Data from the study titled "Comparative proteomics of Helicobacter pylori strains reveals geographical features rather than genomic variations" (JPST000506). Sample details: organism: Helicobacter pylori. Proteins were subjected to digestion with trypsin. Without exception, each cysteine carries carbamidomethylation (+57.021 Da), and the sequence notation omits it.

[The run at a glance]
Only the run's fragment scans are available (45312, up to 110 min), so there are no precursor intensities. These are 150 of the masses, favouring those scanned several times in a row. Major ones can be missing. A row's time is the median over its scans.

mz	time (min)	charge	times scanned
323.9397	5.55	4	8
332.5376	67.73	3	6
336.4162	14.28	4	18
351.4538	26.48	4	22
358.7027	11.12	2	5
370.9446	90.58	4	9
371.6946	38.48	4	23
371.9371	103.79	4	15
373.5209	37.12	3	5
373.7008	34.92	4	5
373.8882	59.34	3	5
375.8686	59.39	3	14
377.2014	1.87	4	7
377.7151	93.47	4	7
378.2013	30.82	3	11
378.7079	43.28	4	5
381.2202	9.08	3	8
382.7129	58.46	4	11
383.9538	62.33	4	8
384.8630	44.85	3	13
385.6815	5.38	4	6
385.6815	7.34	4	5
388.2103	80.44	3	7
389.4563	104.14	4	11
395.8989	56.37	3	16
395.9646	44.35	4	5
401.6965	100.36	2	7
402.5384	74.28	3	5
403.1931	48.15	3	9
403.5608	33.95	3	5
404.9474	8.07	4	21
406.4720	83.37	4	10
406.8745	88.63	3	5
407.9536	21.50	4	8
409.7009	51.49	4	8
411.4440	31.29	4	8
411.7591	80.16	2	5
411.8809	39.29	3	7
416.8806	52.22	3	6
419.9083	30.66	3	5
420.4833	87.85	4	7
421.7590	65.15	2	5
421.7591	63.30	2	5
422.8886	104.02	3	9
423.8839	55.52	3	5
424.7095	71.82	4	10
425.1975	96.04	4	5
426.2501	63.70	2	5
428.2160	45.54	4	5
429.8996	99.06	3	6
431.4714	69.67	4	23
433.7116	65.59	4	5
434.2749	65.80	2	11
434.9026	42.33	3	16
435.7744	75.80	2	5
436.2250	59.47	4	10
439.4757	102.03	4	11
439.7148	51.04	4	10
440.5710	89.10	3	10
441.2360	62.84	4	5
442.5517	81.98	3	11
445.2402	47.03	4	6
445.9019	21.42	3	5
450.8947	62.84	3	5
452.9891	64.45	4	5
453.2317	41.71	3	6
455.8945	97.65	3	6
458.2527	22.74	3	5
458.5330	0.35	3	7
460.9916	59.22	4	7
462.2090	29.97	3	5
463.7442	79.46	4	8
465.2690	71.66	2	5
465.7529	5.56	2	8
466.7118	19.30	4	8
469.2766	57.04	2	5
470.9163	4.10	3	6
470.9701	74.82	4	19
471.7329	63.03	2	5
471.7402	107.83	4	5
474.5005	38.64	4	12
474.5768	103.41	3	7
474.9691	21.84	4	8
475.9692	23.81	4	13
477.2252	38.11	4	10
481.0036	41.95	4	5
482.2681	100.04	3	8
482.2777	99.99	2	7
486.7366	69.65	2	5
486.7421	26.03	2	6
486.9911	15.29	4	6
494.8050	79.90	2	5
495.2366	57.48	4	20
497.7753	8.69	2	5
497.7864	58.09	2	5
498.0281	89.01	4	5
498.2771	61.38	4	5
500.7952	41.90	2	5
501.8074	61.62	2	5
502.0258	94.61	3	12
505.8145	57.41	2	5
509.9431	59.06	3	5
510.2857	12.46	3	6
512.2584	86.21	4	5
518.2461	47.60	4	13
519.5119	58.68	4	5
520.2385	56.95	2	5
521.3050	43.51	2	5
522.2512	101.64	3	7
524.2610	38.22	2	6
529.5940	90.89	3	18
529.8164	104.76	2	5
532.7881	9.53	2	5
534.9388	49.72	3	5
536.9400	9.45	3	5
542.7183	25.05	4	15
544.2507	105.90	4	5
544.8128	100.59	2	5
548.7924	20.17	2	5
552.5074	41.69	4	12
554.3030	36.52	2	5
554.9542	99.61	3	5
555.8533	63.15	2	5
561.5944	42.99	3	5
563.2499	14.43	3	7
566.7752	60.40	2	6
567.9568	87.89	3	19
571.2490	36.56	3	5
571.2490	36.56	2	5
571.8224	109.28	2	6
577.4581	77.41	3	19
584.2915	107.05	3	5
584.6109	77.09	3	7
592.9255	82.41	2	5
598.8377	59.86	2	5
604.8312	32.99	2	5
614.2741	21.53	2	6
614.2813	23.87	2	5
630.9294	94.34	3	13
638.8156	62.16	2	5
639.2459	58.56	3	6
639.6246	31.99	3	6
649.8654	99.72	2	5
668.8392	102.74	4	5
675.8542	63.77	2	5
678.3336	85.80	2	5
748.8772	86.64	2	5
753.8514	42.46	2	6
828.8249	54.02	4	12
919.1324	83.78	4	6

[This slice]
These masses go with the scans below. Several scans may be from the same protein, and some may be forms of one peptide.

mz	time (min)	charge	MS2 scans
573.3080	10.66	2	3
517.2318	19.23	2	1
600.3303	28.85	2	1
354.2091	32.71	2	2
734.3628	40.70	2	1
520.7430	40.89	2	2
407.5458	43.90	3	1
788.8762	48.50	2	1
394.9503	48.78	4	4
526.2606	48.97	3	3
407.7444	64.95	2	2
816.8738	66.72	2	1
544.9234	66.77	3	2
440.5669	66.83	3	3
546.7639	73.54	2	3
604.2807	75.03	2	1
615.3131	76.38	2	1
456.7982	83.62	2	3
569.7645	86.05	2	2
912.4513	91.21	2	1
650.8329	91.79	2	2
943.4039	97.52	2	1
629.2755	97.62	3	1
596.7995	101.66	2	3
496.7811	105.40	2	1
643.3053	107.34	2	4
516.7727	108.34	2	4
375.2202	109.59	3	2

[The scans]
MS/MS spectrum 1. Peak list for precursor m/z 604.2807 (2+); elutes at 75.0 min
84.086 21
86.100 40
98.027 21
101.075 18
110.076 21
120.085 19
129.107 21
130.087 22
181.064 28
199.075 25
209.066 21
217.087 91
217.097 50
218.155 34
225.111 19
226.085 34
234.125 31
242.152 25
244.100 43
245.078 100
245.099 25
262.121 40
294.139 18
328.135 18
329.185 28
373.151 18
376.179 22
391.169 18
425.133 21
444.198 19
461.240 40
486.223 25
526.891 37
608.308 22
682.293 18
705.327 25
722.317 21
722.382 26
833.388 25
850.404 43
Fragment ions: 461.240 y4 | 608.308 y5 +F | 850.404 y7 +QN | 245.078 b2 +DE | 486.223 b4 +LQ | 130.087 y1-NH3 | 329.185 y3-H2O | 705.327 y6-NH3 | 833.388 y7-NH3
Interpretation: DELQNFNEAK
How sure: near certain, 99%

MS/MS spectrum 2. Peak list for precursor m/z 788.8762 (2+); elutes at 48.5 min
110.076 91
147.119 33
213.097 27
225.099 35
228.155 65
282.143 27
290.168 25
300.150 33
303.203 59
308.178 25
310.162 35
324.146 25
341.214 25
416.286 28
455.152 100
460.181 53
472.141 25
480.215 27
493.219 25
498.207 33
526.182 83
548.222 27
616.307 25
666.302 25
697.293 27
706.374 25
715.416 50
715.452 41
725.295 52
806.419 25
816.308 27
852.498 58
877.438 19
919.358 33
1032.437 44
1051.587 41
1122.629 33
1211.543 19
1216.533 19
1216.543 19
Fragment ions: 303.203 y3 +GVK | 416.286 y4 +L | 852.498 y8 | 1051.587 y10 +AQ | 1122.629 y11 +A | 455.152 b4 | 526.182 b5 +A | 725.295 b7 +AQ | 919.358 b9 +HG | 460.181 b9++ | 1032.437 b10 +I | 666.302 b13++ +ELG | 697.293 a7
Interpretation: DSDHAAQHGIELGVK
How sure: near certain, 99%

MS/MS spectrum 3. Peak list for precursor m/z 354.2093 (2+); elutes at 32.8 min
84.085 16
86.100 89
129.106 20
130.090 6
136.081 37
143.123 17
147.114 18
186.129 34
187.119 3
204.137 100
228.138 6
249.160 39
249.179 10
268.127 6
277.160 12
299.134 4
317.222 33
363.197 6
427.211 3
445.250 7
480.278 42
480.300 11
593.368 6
Fragment ions: 147.114 y1 +K | 204.137 y2 +G | 317.222 y3 +I | 480.278 y4 +Y | 593.368 y5 +I | 228.138 b3 +GGI
Interpretation: GGIYIGK
How sure: near certain, 99%

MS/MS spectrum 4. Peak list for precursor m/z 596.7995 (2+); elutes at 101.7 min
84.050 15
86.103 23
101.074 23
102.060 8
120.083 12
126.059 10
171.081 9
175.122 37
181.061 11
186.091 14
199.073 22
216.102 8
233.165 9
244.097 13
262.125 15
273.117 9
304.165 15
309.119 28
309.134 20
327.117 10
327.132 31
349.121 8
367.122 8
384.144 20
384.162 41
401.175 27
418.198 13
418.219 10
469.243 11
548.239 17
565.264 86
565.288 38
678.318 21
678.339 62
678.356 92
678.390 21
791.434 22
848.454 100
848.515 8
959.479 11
Fragment ions: 175.122 y1 +R | 304.165 y2 +E | 418.198 y3 +N | 565.264 y4 +F | 678.356 y5 +I | 791.434 y6 +I | 848.454 y7 +G | 401.175 y3-NH3 | 548.239 y4-NH3 | 959.479 y8-NH3 | 199.073 b2-H2O | 327.132 b3-H2O | 384.144 b4-H2O | 273.117 int. SQG | 120.083 imm(F)
Interpretation: ESQGIIFNER
How sure: near certain, 99%

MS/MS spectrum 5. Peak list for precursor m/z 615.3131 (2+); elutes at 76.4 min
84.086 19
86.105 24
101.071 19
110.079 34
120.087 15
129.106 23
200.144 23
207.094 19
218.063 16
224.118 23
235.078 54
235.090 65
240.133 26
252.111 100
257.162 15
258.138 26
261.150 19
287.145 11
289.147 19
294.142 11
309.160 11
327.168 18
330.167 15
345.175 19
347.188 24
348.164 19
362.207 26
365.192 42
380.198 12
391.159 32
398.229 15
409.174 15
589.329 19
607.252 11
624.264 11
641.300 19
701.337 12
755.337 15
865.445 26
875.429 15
Fragment ions: 362.207 y3 +SQK | 589.329 y5 +NL | 865.445 y7 +FE | 252.111 b2 +NH | 365.192 b3 +L | 641.300 b5 +FE | 755.337 b6 +N | 257.162 y2-H2O | 345.175 y3-NH3 | 701.337 y6-NH3 | 235.078 b2-NH3 | 347.188 b3-H2O | 348.164 b3-NH3 | 224.118 a2 | 391.159 int. FEN | 101.071 imm(Q)
Interpretation: NHLFENLSQK
How sure: near certain, 99%

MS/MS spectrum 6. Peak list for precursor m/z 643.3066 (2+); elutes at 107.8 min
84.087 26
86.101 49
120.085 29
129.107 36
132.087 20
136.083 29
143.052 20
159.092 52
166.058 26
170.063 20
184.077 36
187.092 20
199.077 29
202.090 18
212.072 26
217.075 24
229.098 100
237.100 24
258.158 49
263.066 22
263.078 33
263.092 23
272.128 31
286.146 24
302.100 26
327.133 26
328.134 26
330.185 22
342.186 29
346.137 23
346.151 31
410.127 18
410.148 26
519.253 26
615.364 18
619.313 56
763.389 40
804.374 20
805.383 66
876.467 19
Fragment ions: 763.389 y7 | 876.467 y8 +I | 263.066 b2 +M(ox)D | 346.137 b3-CH4SO
Interpretation: M(ox)DFITINSSNK
How sure: very likely, 90%

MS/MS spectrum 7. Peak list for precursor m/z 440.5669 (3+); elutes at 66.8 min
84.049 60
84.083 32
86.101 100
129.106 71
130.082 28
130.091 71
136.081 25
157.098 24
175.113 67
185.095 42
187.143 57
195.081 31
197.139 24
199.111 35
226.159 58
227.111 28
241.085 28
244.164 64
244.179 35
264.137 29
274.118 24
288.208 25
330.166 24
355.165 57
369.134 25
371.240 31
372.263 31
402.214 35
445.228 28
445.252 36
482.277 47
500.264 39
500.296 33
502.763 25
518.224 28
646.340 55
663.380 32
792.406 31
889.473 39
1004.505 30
Fragment ions: 244.164 y2 +PK | 372.263 y3 +K | 663.380 y5 +QY | 889.473 y7 +PE | 1004.505 y8 +D | 502.763 y8++ | 185.095 b2-H2O
Interpretation: TTIDPEQYKPK
How sure: near certain, 99%

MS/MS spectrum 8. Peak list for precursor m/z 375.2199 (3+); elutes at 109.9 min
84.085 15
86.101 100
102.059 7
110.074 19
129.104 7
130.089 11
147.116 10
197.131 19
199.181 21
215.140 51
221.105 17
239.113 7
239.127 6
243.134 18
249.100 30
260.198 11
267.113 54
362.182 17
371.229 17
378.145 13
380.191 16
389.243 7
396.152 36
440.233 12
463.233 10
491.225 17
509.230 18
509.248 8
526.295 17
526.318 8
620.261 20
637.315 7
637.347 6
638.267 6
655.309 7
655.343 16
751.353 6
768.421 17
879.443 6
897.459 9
Fragment ions: 260.198 y2 +LK | 389.243 y3 +E | 526.295 y4 +H | 655.343 y5 +E | 768.421 y6 +I | 897.459 y7 +E | 129.104 y1-H2O | 130.089 y1-NH3 | 371.229 y3-H2O | 879.443 y7-H2O | 440.233 y7-H2O++ | 199.181 a2 | 362.182 int. IEH-H2O | 380.191 int. IEH | 396.152 int. EHE
Interpretation: LLEIEHELK
How sure: near certain, 99%

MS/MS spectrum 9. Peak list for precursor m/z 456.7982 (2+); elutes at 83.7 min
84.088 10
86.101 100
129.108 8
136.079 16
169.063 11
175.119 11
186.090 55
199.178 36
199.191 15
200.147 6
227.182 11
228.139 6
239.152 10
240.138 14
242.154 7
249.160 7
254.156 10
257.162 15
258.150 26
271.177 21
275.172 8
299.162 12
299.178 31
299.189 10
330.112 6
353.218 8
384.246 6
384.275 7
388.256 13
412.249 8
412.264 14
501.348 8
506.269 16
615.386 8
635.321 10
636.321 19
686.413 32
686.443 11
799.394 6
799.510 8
Fragment ions: 275.172 y2 +QK | 388.256 y3 +I | 501.348 y4 +I | 615.386 y5 +N | 686.413 y6 +A | 799.510 y7 +I | 412.249 b4 | 257.162 y2-H2O | 199.178 a2
Interpretation: IIANIIQK
How sure: likely, 65%
Alternative assignments: IIANLIQK, long shot, 35%

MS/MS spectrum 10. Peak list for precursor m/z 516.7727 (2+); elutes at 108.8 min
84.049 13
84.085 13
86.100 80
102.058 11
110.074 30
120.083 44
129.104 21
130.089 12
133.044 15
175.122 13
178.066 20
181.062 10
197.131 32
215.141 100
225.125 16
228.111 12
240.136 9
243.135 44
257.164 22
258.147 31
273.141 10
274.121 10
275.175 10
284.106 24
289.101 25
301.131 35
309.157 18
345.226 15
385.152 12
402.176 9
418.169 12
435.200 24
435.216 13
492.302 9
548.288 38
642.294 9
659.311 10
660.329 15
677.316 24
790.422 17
Fragment ions: 275.175 y2 +QK | 435.200 y3 +C | 548.288 y4 +L | 677.316 y5 +E | 790.422 y6 +L | 243.135 b2 +EL | 129.104 y1-H2O | 257.164 y2-H2O | 258.147 y2-NH3 | 418.169 y3-NH3 | 659.311 y5-H2O | 225.125 b2-H2O | 215.141 a2 | 133.044 imm(C(cam))
Interpretation: ELLELCQK
How sure: near certain, 99%

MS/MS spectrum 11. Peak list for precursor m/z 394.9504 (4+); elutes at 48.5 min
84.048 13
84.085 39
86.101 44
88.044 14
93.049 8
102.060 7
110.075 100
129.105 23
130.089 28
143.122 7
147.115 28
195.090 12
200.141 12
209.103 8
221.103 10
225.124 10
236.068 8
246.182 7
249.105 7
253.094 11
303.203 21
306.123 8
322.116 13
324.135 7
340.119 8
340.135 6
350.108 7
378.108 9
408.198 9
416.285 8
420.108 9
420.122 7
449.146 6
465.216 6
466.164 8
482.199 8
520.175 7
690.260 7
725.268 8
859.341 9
Fragment ions: 147.115 y1 +K | 246.182 y2 +V | 303.203 y3 +G | 416.285 y4 +L
Interpretation: DSDHAAQHGIELGVK
How sure: very likely, 90%

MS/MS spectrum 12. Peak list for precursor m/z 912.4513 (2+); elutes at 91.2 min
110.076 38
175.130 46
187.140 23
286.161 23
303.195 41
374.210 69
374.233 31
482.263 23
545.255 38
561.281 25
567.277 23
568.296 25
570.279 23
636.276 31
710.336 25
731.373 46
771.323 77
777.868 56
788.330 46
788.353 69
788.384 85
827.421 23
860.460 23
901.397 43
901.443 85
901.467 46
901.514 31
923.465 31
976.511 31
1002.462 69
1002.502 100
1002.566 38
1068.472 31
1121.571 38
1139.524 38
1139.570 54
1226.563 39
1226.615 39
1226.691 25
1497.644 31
Fragment ions: 374.210 y4 | 788.384 y8 | 901.467 y9 +I | 1002.502 y10 +T | 1139.570 y11 +H | 570.279 y11++ | 1226.615 y12 +S | 777.868 y16++ | 827.421 y17++ +V | 923.465 b10 | 1121.571 y11-H2O | 561.281 y11-H2O++
Interpretation: IGVGPSSSHTIGPMEAGAR
How sure: very likely, 90%

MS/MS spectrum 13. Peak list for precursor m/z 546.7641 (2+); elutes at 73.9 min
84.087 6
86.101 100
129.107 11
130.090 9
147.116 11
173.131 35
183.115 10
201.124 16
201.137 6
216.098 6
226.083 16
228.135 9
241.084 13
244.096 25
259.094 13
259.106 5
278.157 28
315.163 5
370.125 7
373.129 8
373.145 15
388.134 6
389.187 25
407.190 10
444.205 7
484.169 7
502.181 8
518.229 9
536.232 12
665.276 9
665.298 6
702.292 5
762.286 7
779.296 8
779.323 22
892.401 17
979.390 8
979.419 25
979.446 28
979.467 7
Fragment ions: 278.157 y2 +MK | 407.190 y3 +E | 536.232 y4 +E | 665.276 y5 +E | 779.323 y6 +N | 892.401 y7 +L | 979.446 y8 +S | 201.124 b2 +IS | 389.187 y3-H2O | 518.229 y4-H2O | 762.286 y6-NH3 | 183.115 b2-H2O | 173.131 a2 | 315.163 int. SLN | 370.125 int. EEE-H2O | 388.134 int. EEE | 444.205 int. SLNE
Interpretation: ISLNEEEMK
How sure: near certain, 99%

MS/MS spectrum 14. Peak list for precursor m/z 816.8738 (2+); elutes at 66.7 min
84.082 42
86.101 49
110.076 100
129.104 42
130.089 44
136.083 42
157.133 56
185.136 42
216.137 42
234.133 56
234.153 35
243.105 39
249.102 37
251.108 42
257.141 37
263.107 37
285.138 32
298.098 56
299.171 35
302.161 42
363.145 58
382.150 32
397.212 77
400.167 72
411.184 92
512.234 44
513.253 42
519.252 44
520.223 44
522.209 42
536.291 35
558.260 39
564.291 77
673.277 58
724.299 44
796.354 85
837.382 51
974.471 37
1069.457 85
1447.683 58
Fragment ions: 397.212 y3 +YSK | 512.234 y4 +D | 796.354 y6 +HF | 1069.457 y8 +CI | 299.171 b3 +LAN | 564.291 b5 +QH | 974.471 b8 +CIH | 129.104 y1-H2O | 216.137 y2-H2O | 157.133 a2 | 536.291 a5
Interpretation: LANQHCIHFDYSK
How sure: near certain, 99%

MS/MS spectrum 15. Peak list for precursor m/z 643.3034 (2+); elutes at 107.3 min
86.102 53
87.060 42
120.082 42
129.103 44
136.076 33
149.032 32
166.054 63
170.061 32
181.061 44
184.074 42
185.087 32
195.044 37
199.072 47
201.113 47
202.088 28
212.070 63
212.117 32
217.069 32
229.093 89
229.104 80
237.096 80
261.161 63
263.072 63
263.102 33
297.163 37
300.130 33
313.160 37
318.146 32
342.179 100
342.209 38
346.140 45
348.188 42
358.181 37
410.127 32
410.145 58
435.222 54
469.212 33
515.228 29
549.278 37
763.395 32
Fragment ions: 261.161 y2 +NK | 348.188 y3 +S | 435.222 y4 +S | 763.395 y7 +TIN | 263.072 b2 +M(ox)D | 410.145 b3 +F | 129.103 y1-H2O | 199.072 b2-CH4SO | 346.140 b3-CH4SO | 120.082 imm(F)
Interpretation: M(ox)DFITINSSNK
How sure: near certain, 99%

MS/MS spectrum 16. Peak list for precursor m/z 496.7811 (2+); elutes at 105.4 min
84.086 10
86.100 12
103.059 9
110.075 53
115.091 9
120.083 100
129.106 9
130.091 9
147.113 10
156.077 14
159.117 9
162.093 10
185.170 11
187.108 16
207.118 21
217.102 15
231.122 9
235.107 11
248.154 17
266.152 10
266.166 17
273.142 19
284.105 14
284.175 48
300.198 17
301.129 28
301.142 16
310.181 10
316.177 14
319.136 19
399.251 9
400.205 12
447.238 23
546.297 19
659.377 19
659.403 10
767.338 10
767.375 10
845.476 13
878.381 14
Fragment ions: 147.113 y1 +K | 284.175 y2 +H | 447.238 y3 +Y | 546.297 y4 +V | 659.377 y5 +L | 845.476 y7 +SV | 235.107 b2 +FS | 120.083 imm(F)
Interpretation: FSVLVYHK
How sure: near certain, 99%

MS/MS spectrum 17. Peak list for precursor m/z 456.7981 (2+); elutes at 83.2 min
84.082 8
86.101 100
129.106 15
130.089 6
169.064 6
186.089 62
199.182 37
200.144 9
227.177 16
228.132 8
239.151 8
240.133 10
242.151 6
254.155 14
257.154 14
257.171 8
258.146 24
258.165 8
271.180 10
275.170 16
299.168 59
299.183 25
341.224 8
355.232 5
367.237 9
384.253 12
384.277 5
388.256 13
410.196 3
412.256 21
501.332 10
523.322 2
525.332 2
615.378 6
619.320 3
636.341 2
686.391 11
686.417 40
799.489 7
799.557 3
Fragment ions: 275.170 y2 +QK | 388.256 y3 +I | 501.332 y4 +I | 615.378 y5 +N | 686.417 y6 +A | 799.489 y7 +I | 227.177 b2 +II | 412.256 b4 +AN | 525.332 b5 +I | 258.146 y2-NH3 | 199.182 a2 | 299.168 int. IAN | 355.232 int. IIQ
Interpretation: IIANIIQK
How sure: likely, 65%
Alternative assignments: IIANLIQK, long shot, 35%

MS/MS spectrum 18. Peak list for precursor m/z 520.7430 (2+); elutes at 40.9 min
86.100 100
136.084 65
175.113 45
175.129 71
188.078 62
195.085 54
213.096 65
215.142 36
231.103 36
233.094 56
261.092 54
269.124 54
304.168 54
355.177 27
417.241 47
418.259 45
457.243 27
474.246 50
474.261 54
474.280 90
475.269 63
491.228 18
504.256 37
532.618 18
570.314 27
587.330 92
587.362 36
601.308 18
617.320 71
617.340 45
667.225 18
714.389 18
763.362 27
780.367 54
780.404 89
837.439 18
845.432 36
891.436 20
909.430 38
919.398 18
Fragment ions: 504.256 y4 | 617.340 y5 +L | 780.404 y6 +Y | 261.092 b2 +ME | 891.436 y7-H2O | 233.094 a2
Interpretation: MEYLNQSR
How sure: near certain, 98%

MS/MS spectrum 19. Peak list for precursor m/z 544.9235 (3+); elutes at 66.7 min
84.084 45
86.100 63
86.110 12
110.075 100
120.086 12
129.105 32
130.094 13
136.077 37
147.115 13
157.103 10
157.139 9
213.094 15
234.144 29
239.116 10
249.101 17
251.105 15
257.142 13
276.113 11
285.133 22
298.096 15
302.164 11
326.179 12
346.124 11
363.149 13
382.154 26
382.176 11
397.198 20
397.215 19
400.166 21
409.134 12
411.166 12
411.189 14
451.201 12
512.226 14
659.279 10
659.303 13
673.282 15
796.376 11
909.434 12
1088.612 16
Fragment ions: 147.115 y1 +K | 234.144 y2 +S | 397.215 y3 +Y | 512.226 y4 +D | 659.303 y5 +F | 796.376 y6 +H | 909.434 y7 +I | 659.279 y10-NH3++ | 451.201 int. ANQH | 136.077 imm(Y)
Interpretation: LANQHCIHFDYSK
How sure: near certain, 99%

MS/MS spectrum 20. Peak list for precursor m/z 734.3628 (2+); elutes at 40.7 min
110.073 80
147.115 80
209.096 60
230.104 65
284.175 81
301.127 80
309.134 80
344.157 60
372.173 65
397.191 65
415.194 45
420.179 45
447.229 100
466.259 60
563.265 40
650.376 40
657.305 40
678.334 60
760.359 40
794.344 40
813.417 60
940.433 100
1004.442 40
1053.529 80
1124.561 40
Fragment ions: 147.115 y1 +K | 284.175 y2 +H | 447.229 y3 +Y | 1053.529 y9 | 344.157 b3 +NTQ | 415.194 b4 +A | 813.417 b8 | 397.191 b4-H2O | 110.073 imm(H)
Interpretation: NTQALGLDAHYHK
How sure: very likely, 95%

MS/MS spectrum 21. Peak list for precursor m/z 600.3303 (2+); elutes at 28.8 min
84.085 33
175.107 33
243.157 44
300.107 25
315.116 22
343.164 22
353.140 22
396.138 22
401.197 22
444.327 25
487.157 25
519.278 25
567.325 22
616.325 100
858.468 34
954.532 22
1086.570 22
Fragment ions: 519.278 y5 | 616.325 y6 +P | 858.468 y8 +NK | 1086.570 y10 +DL | 954.532 y9-NH3 | 343.164 int. DLN
Interpretation: IDLNKPSGEVK
How sure: very likely, 90%

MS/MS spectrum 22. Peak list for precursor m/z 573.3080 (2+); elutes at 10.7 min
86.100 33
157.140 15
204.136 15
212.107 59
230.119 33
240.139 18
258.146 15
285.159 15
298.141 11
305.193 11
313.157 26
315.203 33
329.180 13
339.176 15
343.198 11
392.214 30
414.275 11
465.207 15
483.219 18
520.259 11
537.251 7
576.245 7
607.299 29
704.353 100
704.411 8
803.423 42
Fragment ions: 204.136 y2 +GK | 392.214 y4 +ST | 607.299 y7 +SGA | 704.353 y8 +P | 803.423 y9 +V | 343.198 b4 | 212.107 b3-H2O | 315.203 a4
Interpretation: ASAIVPSGASTGK
How sure: very likely, 90%

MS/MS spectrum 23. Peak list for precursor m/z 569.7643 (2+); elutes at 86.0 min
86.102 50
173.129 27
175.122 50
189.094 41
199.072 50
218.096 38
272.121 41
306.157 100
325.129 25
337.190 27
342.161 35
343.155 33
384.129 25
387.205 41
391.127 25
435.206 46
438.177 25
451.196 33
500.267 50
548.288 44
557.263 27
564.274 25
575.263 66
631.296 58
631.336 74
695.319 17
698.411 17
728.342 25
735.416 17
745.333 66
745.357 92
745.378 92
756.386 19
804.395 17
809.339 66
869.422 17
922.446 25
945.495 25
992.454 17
Fragment ions: 175.122 y1 +R | 306.157 y2 +M | 435.206 y3 +E | 548.288 y4 +I | 695.319 y5 +M(ox) | 922.446 y7 +LN | 992.454 y8-NH3 | 199.072 b2-H2O
Interpretation: ESLNM(ox)IEMR
How sure: near certain, 98%

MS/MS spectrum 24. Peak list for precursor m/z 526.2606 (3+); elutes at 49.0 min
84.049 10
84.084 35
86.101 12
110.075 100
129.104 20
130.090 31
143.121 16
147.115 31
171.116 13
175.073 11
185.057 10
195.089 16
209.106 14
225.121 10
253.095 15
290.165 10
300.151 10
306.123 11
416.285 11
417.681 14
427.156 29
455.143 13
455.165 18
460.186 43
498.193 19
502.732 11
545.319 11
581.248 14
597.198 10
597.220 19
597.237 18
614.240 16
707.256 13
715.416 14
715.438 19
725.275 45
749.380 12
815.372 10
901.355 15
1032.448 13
The same neutral mass as scan 2, in a different charge state and at about the same time. Shared peaks include scan 2's b9++, b10 and y4.
Fragment ions: 147.115 y1 +K | 416.285 y4 +LGV | 545.319 y5 +E | 715.438 y7 +GI | 597.220 b6 | 725.275 b7 +Q | 460.186 b9++ +HG | 1032.448 b10 +I | 581.248 b11++ +E | 185.057 b2-H2O | 901.355 b9-H2O | 175.073 a2
Interpretation: DSDHAAQHGIELGVK
How sure: near certain, 99%

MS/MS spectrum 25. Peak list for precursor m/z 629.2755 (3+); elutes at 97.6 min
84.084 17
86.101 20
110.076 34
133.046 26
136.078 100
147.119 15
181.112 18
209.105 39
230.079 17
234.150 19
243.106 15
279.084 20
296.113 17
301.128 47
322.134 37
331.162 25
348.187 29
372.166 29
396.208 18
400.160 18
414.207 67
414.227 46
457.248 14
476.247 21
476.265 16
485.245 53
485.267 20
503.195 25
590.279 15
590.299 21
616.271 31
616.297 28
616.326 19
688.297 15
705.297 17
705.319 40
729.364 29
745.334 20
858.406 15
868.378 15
Fragment ions: 348.187 y3 +NSK | 476.247 y5 +GA | 590.299 y6 +N | 705.319 y7 +D | 868.378 y8 +Y | 414.207 b3 +IYH | 485.245 b4 +A | 616.297 b5 +M | 729.364 b6 +L | 858.406 b7 +E | 331.162 y3-NH3 | 688.297 y7-NH3 | 396.208 b3-H2O | 209.105 int. HA | 243.106 int. NGA | 301.128 int. YH | 372.166 int. YHA | 136.078 imm(Y)
Interpretation: IYHAMLECYDNGANSK
How sure: near certain, 99%

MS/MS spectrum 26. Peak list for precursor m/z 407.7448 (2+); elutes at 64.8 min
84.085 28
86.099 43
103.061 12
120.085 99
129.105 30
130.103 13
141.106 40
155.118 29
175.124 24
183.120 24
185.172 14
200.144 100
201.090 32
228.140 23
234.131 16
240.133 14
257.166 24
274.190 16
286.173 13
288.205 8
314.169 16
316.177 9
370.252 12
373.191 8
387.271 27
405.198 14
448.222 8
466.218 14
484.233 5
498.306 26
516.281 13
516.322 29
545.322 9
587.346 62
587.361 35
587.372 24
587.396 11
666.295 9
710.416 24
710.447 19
Fragment ions: 274.190 y2 +VR | 387.271 y3 +I | 516.322 y4 +E | 587.346 y5 +A | 370.252 y3-NH3 | 498.306 y4-H2O
Interpretation: NIAEIVR
How sure: very likely, 85%

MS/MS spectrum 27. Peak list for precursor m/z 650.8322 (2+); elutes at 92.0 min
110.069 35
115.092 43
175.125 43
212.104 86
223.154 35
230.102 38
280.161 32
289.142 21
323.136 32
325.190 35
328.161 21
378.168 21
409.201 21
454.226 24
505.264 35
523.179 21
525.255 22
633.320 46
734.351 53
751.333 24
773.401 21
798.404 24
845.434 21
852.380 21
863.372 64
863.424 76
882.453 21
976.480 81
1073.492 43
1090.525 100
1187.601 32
Fragment ions: 505.264 y4 | 633.320 y5 +Q | 734.351 y6 +T | 863.424 y7 +E | 976.480 y8 +L | 1090.525 y9 +N | 1187.601 y10 +P | 325.190 b3 +IPN | 1073.492 y9-NH3
Interpretation: IPNLETQQAMR
How sure: toss-up, 50%
Alternative assignments: IPNIETQQAMR, toss-up, 50%

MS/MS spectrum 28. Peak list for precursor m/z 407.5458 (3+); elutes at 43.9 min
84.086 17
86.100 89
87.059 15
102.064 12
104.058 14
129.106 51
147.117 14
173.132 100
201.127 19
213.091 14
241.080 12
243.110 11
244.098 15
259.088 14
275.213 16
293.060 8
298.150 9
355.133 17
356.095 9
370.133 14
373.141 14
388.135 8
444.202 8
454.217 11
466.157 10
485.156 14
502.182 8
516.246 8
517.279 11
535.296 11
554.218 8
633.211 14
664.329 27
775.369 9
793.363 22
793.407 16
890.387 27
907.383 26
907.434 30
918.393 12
Compared with scan 13, the neutral mass is about 128.10 Da heavier. The peaks in common include scan 13's b2. Moved by the same mass: scan 13's y3 to 535.296 (y4 here), y4 to 664.329 (y5 here), y5 to 793.363 (y6 here), y6 to 907.434 (y7 here).
Fragment ions: 147.117 y1 +K | 275.213 y2 +K | 535.296 y4 +EM | 664.329 y5 +E | 793.363 y6 +E | 907.434 y7 +N | 454.217 y7++ | 201.127 b2 +IS | 517.279 y4-H2O | 775.369 y6-H2O | 890.387 y7-NH3 | 173.132 a2 | 373.141 int. NEE | 502.182 int. NEEE | 86.100 imm(L/I)
Interpretation: ISLNEEEMKK
How sure: near certain, 99%

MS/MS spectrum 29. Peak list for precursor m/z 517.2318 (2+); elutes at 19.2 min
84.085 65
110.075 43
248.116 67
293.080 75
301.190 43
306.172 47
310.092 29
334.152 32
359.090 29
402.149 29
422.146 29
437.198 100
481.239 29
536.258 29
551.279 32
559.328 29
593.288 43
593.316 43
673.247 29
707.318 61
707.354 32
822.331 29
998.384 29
Fragment ions: 437.198 y3 +MMR | 536.258 y4 +V | 593.288 y5 +G
Interpretation: NPDNGVMMR
How sure: very likely, 90%

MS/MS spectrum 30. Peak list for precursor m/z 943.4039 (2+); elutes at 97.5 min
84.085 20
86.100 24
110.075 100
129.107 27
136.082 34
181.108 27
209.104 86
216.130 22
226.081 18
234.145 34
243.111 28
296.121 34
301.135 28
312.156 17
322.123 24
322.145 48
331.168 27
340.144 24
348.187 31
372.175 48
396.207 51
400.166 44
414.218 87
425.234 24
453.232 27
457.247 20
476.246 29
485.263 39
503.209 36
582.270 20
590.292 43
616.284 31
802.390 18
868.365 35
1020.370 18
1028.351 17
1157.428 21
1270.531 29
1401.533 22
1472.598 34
Same neutral mass as scan 25, at another charge and at about the same time. The peaks in common include that scan's b3, b5, y3, y5, y6 and y8.
Fragment ions: 234.145 y2 +SK | 348.187 y3 +N | 476.246 y5 +GA | 590.292 y6 +N | 868.365 y8 +YD | 1270.531 y11 +LEC | 1472.598 y13 +AM | 414.218 b3 +IYH | 616.284 b5 +AM | 396.207 b3-H2O | 340.144 int. HAM | 503.209 int. YHAM
Interpretation: IYHAMLECYDNGANSK
How sure: very likely, 90%

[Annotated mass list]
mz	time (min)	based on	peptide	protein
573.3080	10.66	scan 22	ASAIVPSGASTGK	eno
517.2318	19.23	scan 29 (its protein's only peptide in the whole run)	NPDNGVMMR	trhP (rests on one peptide)
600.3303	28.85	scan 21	IDLNKPSGEVK	pnp
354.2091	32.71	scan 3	GGIYIGK	eno
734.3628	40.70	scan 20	NTQALGLDAHYHK	a variant or close relative of DUF5644 domain-containing protein (A0ABD4B3V3)
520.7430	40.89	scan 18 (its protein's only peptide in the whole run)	MEYLNQSR	lepA (rests on one peptide)
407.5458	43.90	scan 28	ISLNEEEMKK	Peptidylprolyl isomerase (A0AAE7P819)
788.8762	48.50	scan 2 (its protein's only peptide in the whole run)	DSDHAAQHGIELGVK	SabA N-terminal extracellular adhesion domain-containing protein (A0AAX0RKH3) (rests on one peptide)
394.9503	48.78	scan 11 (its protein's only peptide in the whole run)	DSDHAAQHGIELGVK	SabA N-terminal extracellular adhesion domain-containing protein (A0AAX0RKH3) (rests on one peptide)
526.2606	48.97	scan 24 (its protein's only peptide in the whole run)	DSDHAAQHGIELGVK	SabA N-terminal extracellular adhesion domain-containing protein (A0AAX0RKH3) (rests on one peptide)
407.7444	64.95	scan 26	NIAEIVR	a variant or close relative of sdaA
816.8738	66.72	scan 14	LANQHCIHFDYSK	a variant or close relative of sdaA
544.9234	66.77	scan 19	LANQHCIHFDYSK	a variant or close relative of sdaA
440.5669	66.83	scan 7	TTIDPEQYKPK	Flagellar protein FlaG (A0A7K1P109)
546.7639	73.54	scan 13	ISLNEEEMK	Peptidylprolyl isomerase (A0AAE7P819)
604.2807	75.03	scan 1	DELQNFNEAK	Peptidylprolyl isomerase (A0AAE7P819)
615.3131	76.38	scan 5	NHLFENLSQK	sdaA
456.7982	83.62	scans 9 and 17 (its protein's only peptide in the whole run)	IIANIIQK (I or L uncertain)	phosphoglycolate phosphatase (A0A1Q9J8F5) (rests on one peptide)
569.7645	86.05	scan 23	ESLNM(ox)IEMR	pnp
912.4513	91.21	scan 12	IGVGPSSSHTIGPMEAGAR	sdaA
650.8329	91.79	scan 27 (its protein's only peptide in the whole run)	IPNLETQQAMR (I or L uncertain)	R4 protein (A0ABD7CCF8) (rests on one peptide)
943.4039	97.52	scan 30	IYHAMLECYDNGANSK	sdaA
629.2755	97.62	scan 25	IYHAMLECYDNGANSK	sdaA
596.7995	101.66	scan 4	ESQGIIFNER	a variant or close relative of pnp
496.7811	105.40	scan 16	FSVLVYHK	HP_1459 (or a close relative)
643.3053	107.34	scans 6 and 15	M(ox)DFITINSSNK	pnp
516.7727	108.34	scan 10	ELLELCQK	sdaA
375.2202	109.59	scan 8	LLEIEHELK	eno

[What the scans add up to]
- Scans 1, 13 and 28: 3 peptides of Peptidylprolyl isomerase (HG562_04935, A0AAE7P819). These scans cover residues 203-212 and 351-360 of its 487 residues.
- Scans 3, 8 and 22: 3 peptides of Enolase (eno, P48285). These scans cover residues 33-45 and 405-420 of its 426 residues.
- Scans 4, 6, 15, 21 and 23: 4 peptides of Polyribonucleotide nucleotidyltransferase (pnp, O25812) or of its close relatives.
- Scans 5, 10, 12, 14, 19, 25, 26 and 30: 6 peptides of L-serine dehydratase (sdaA, P56072) or of its close relatives.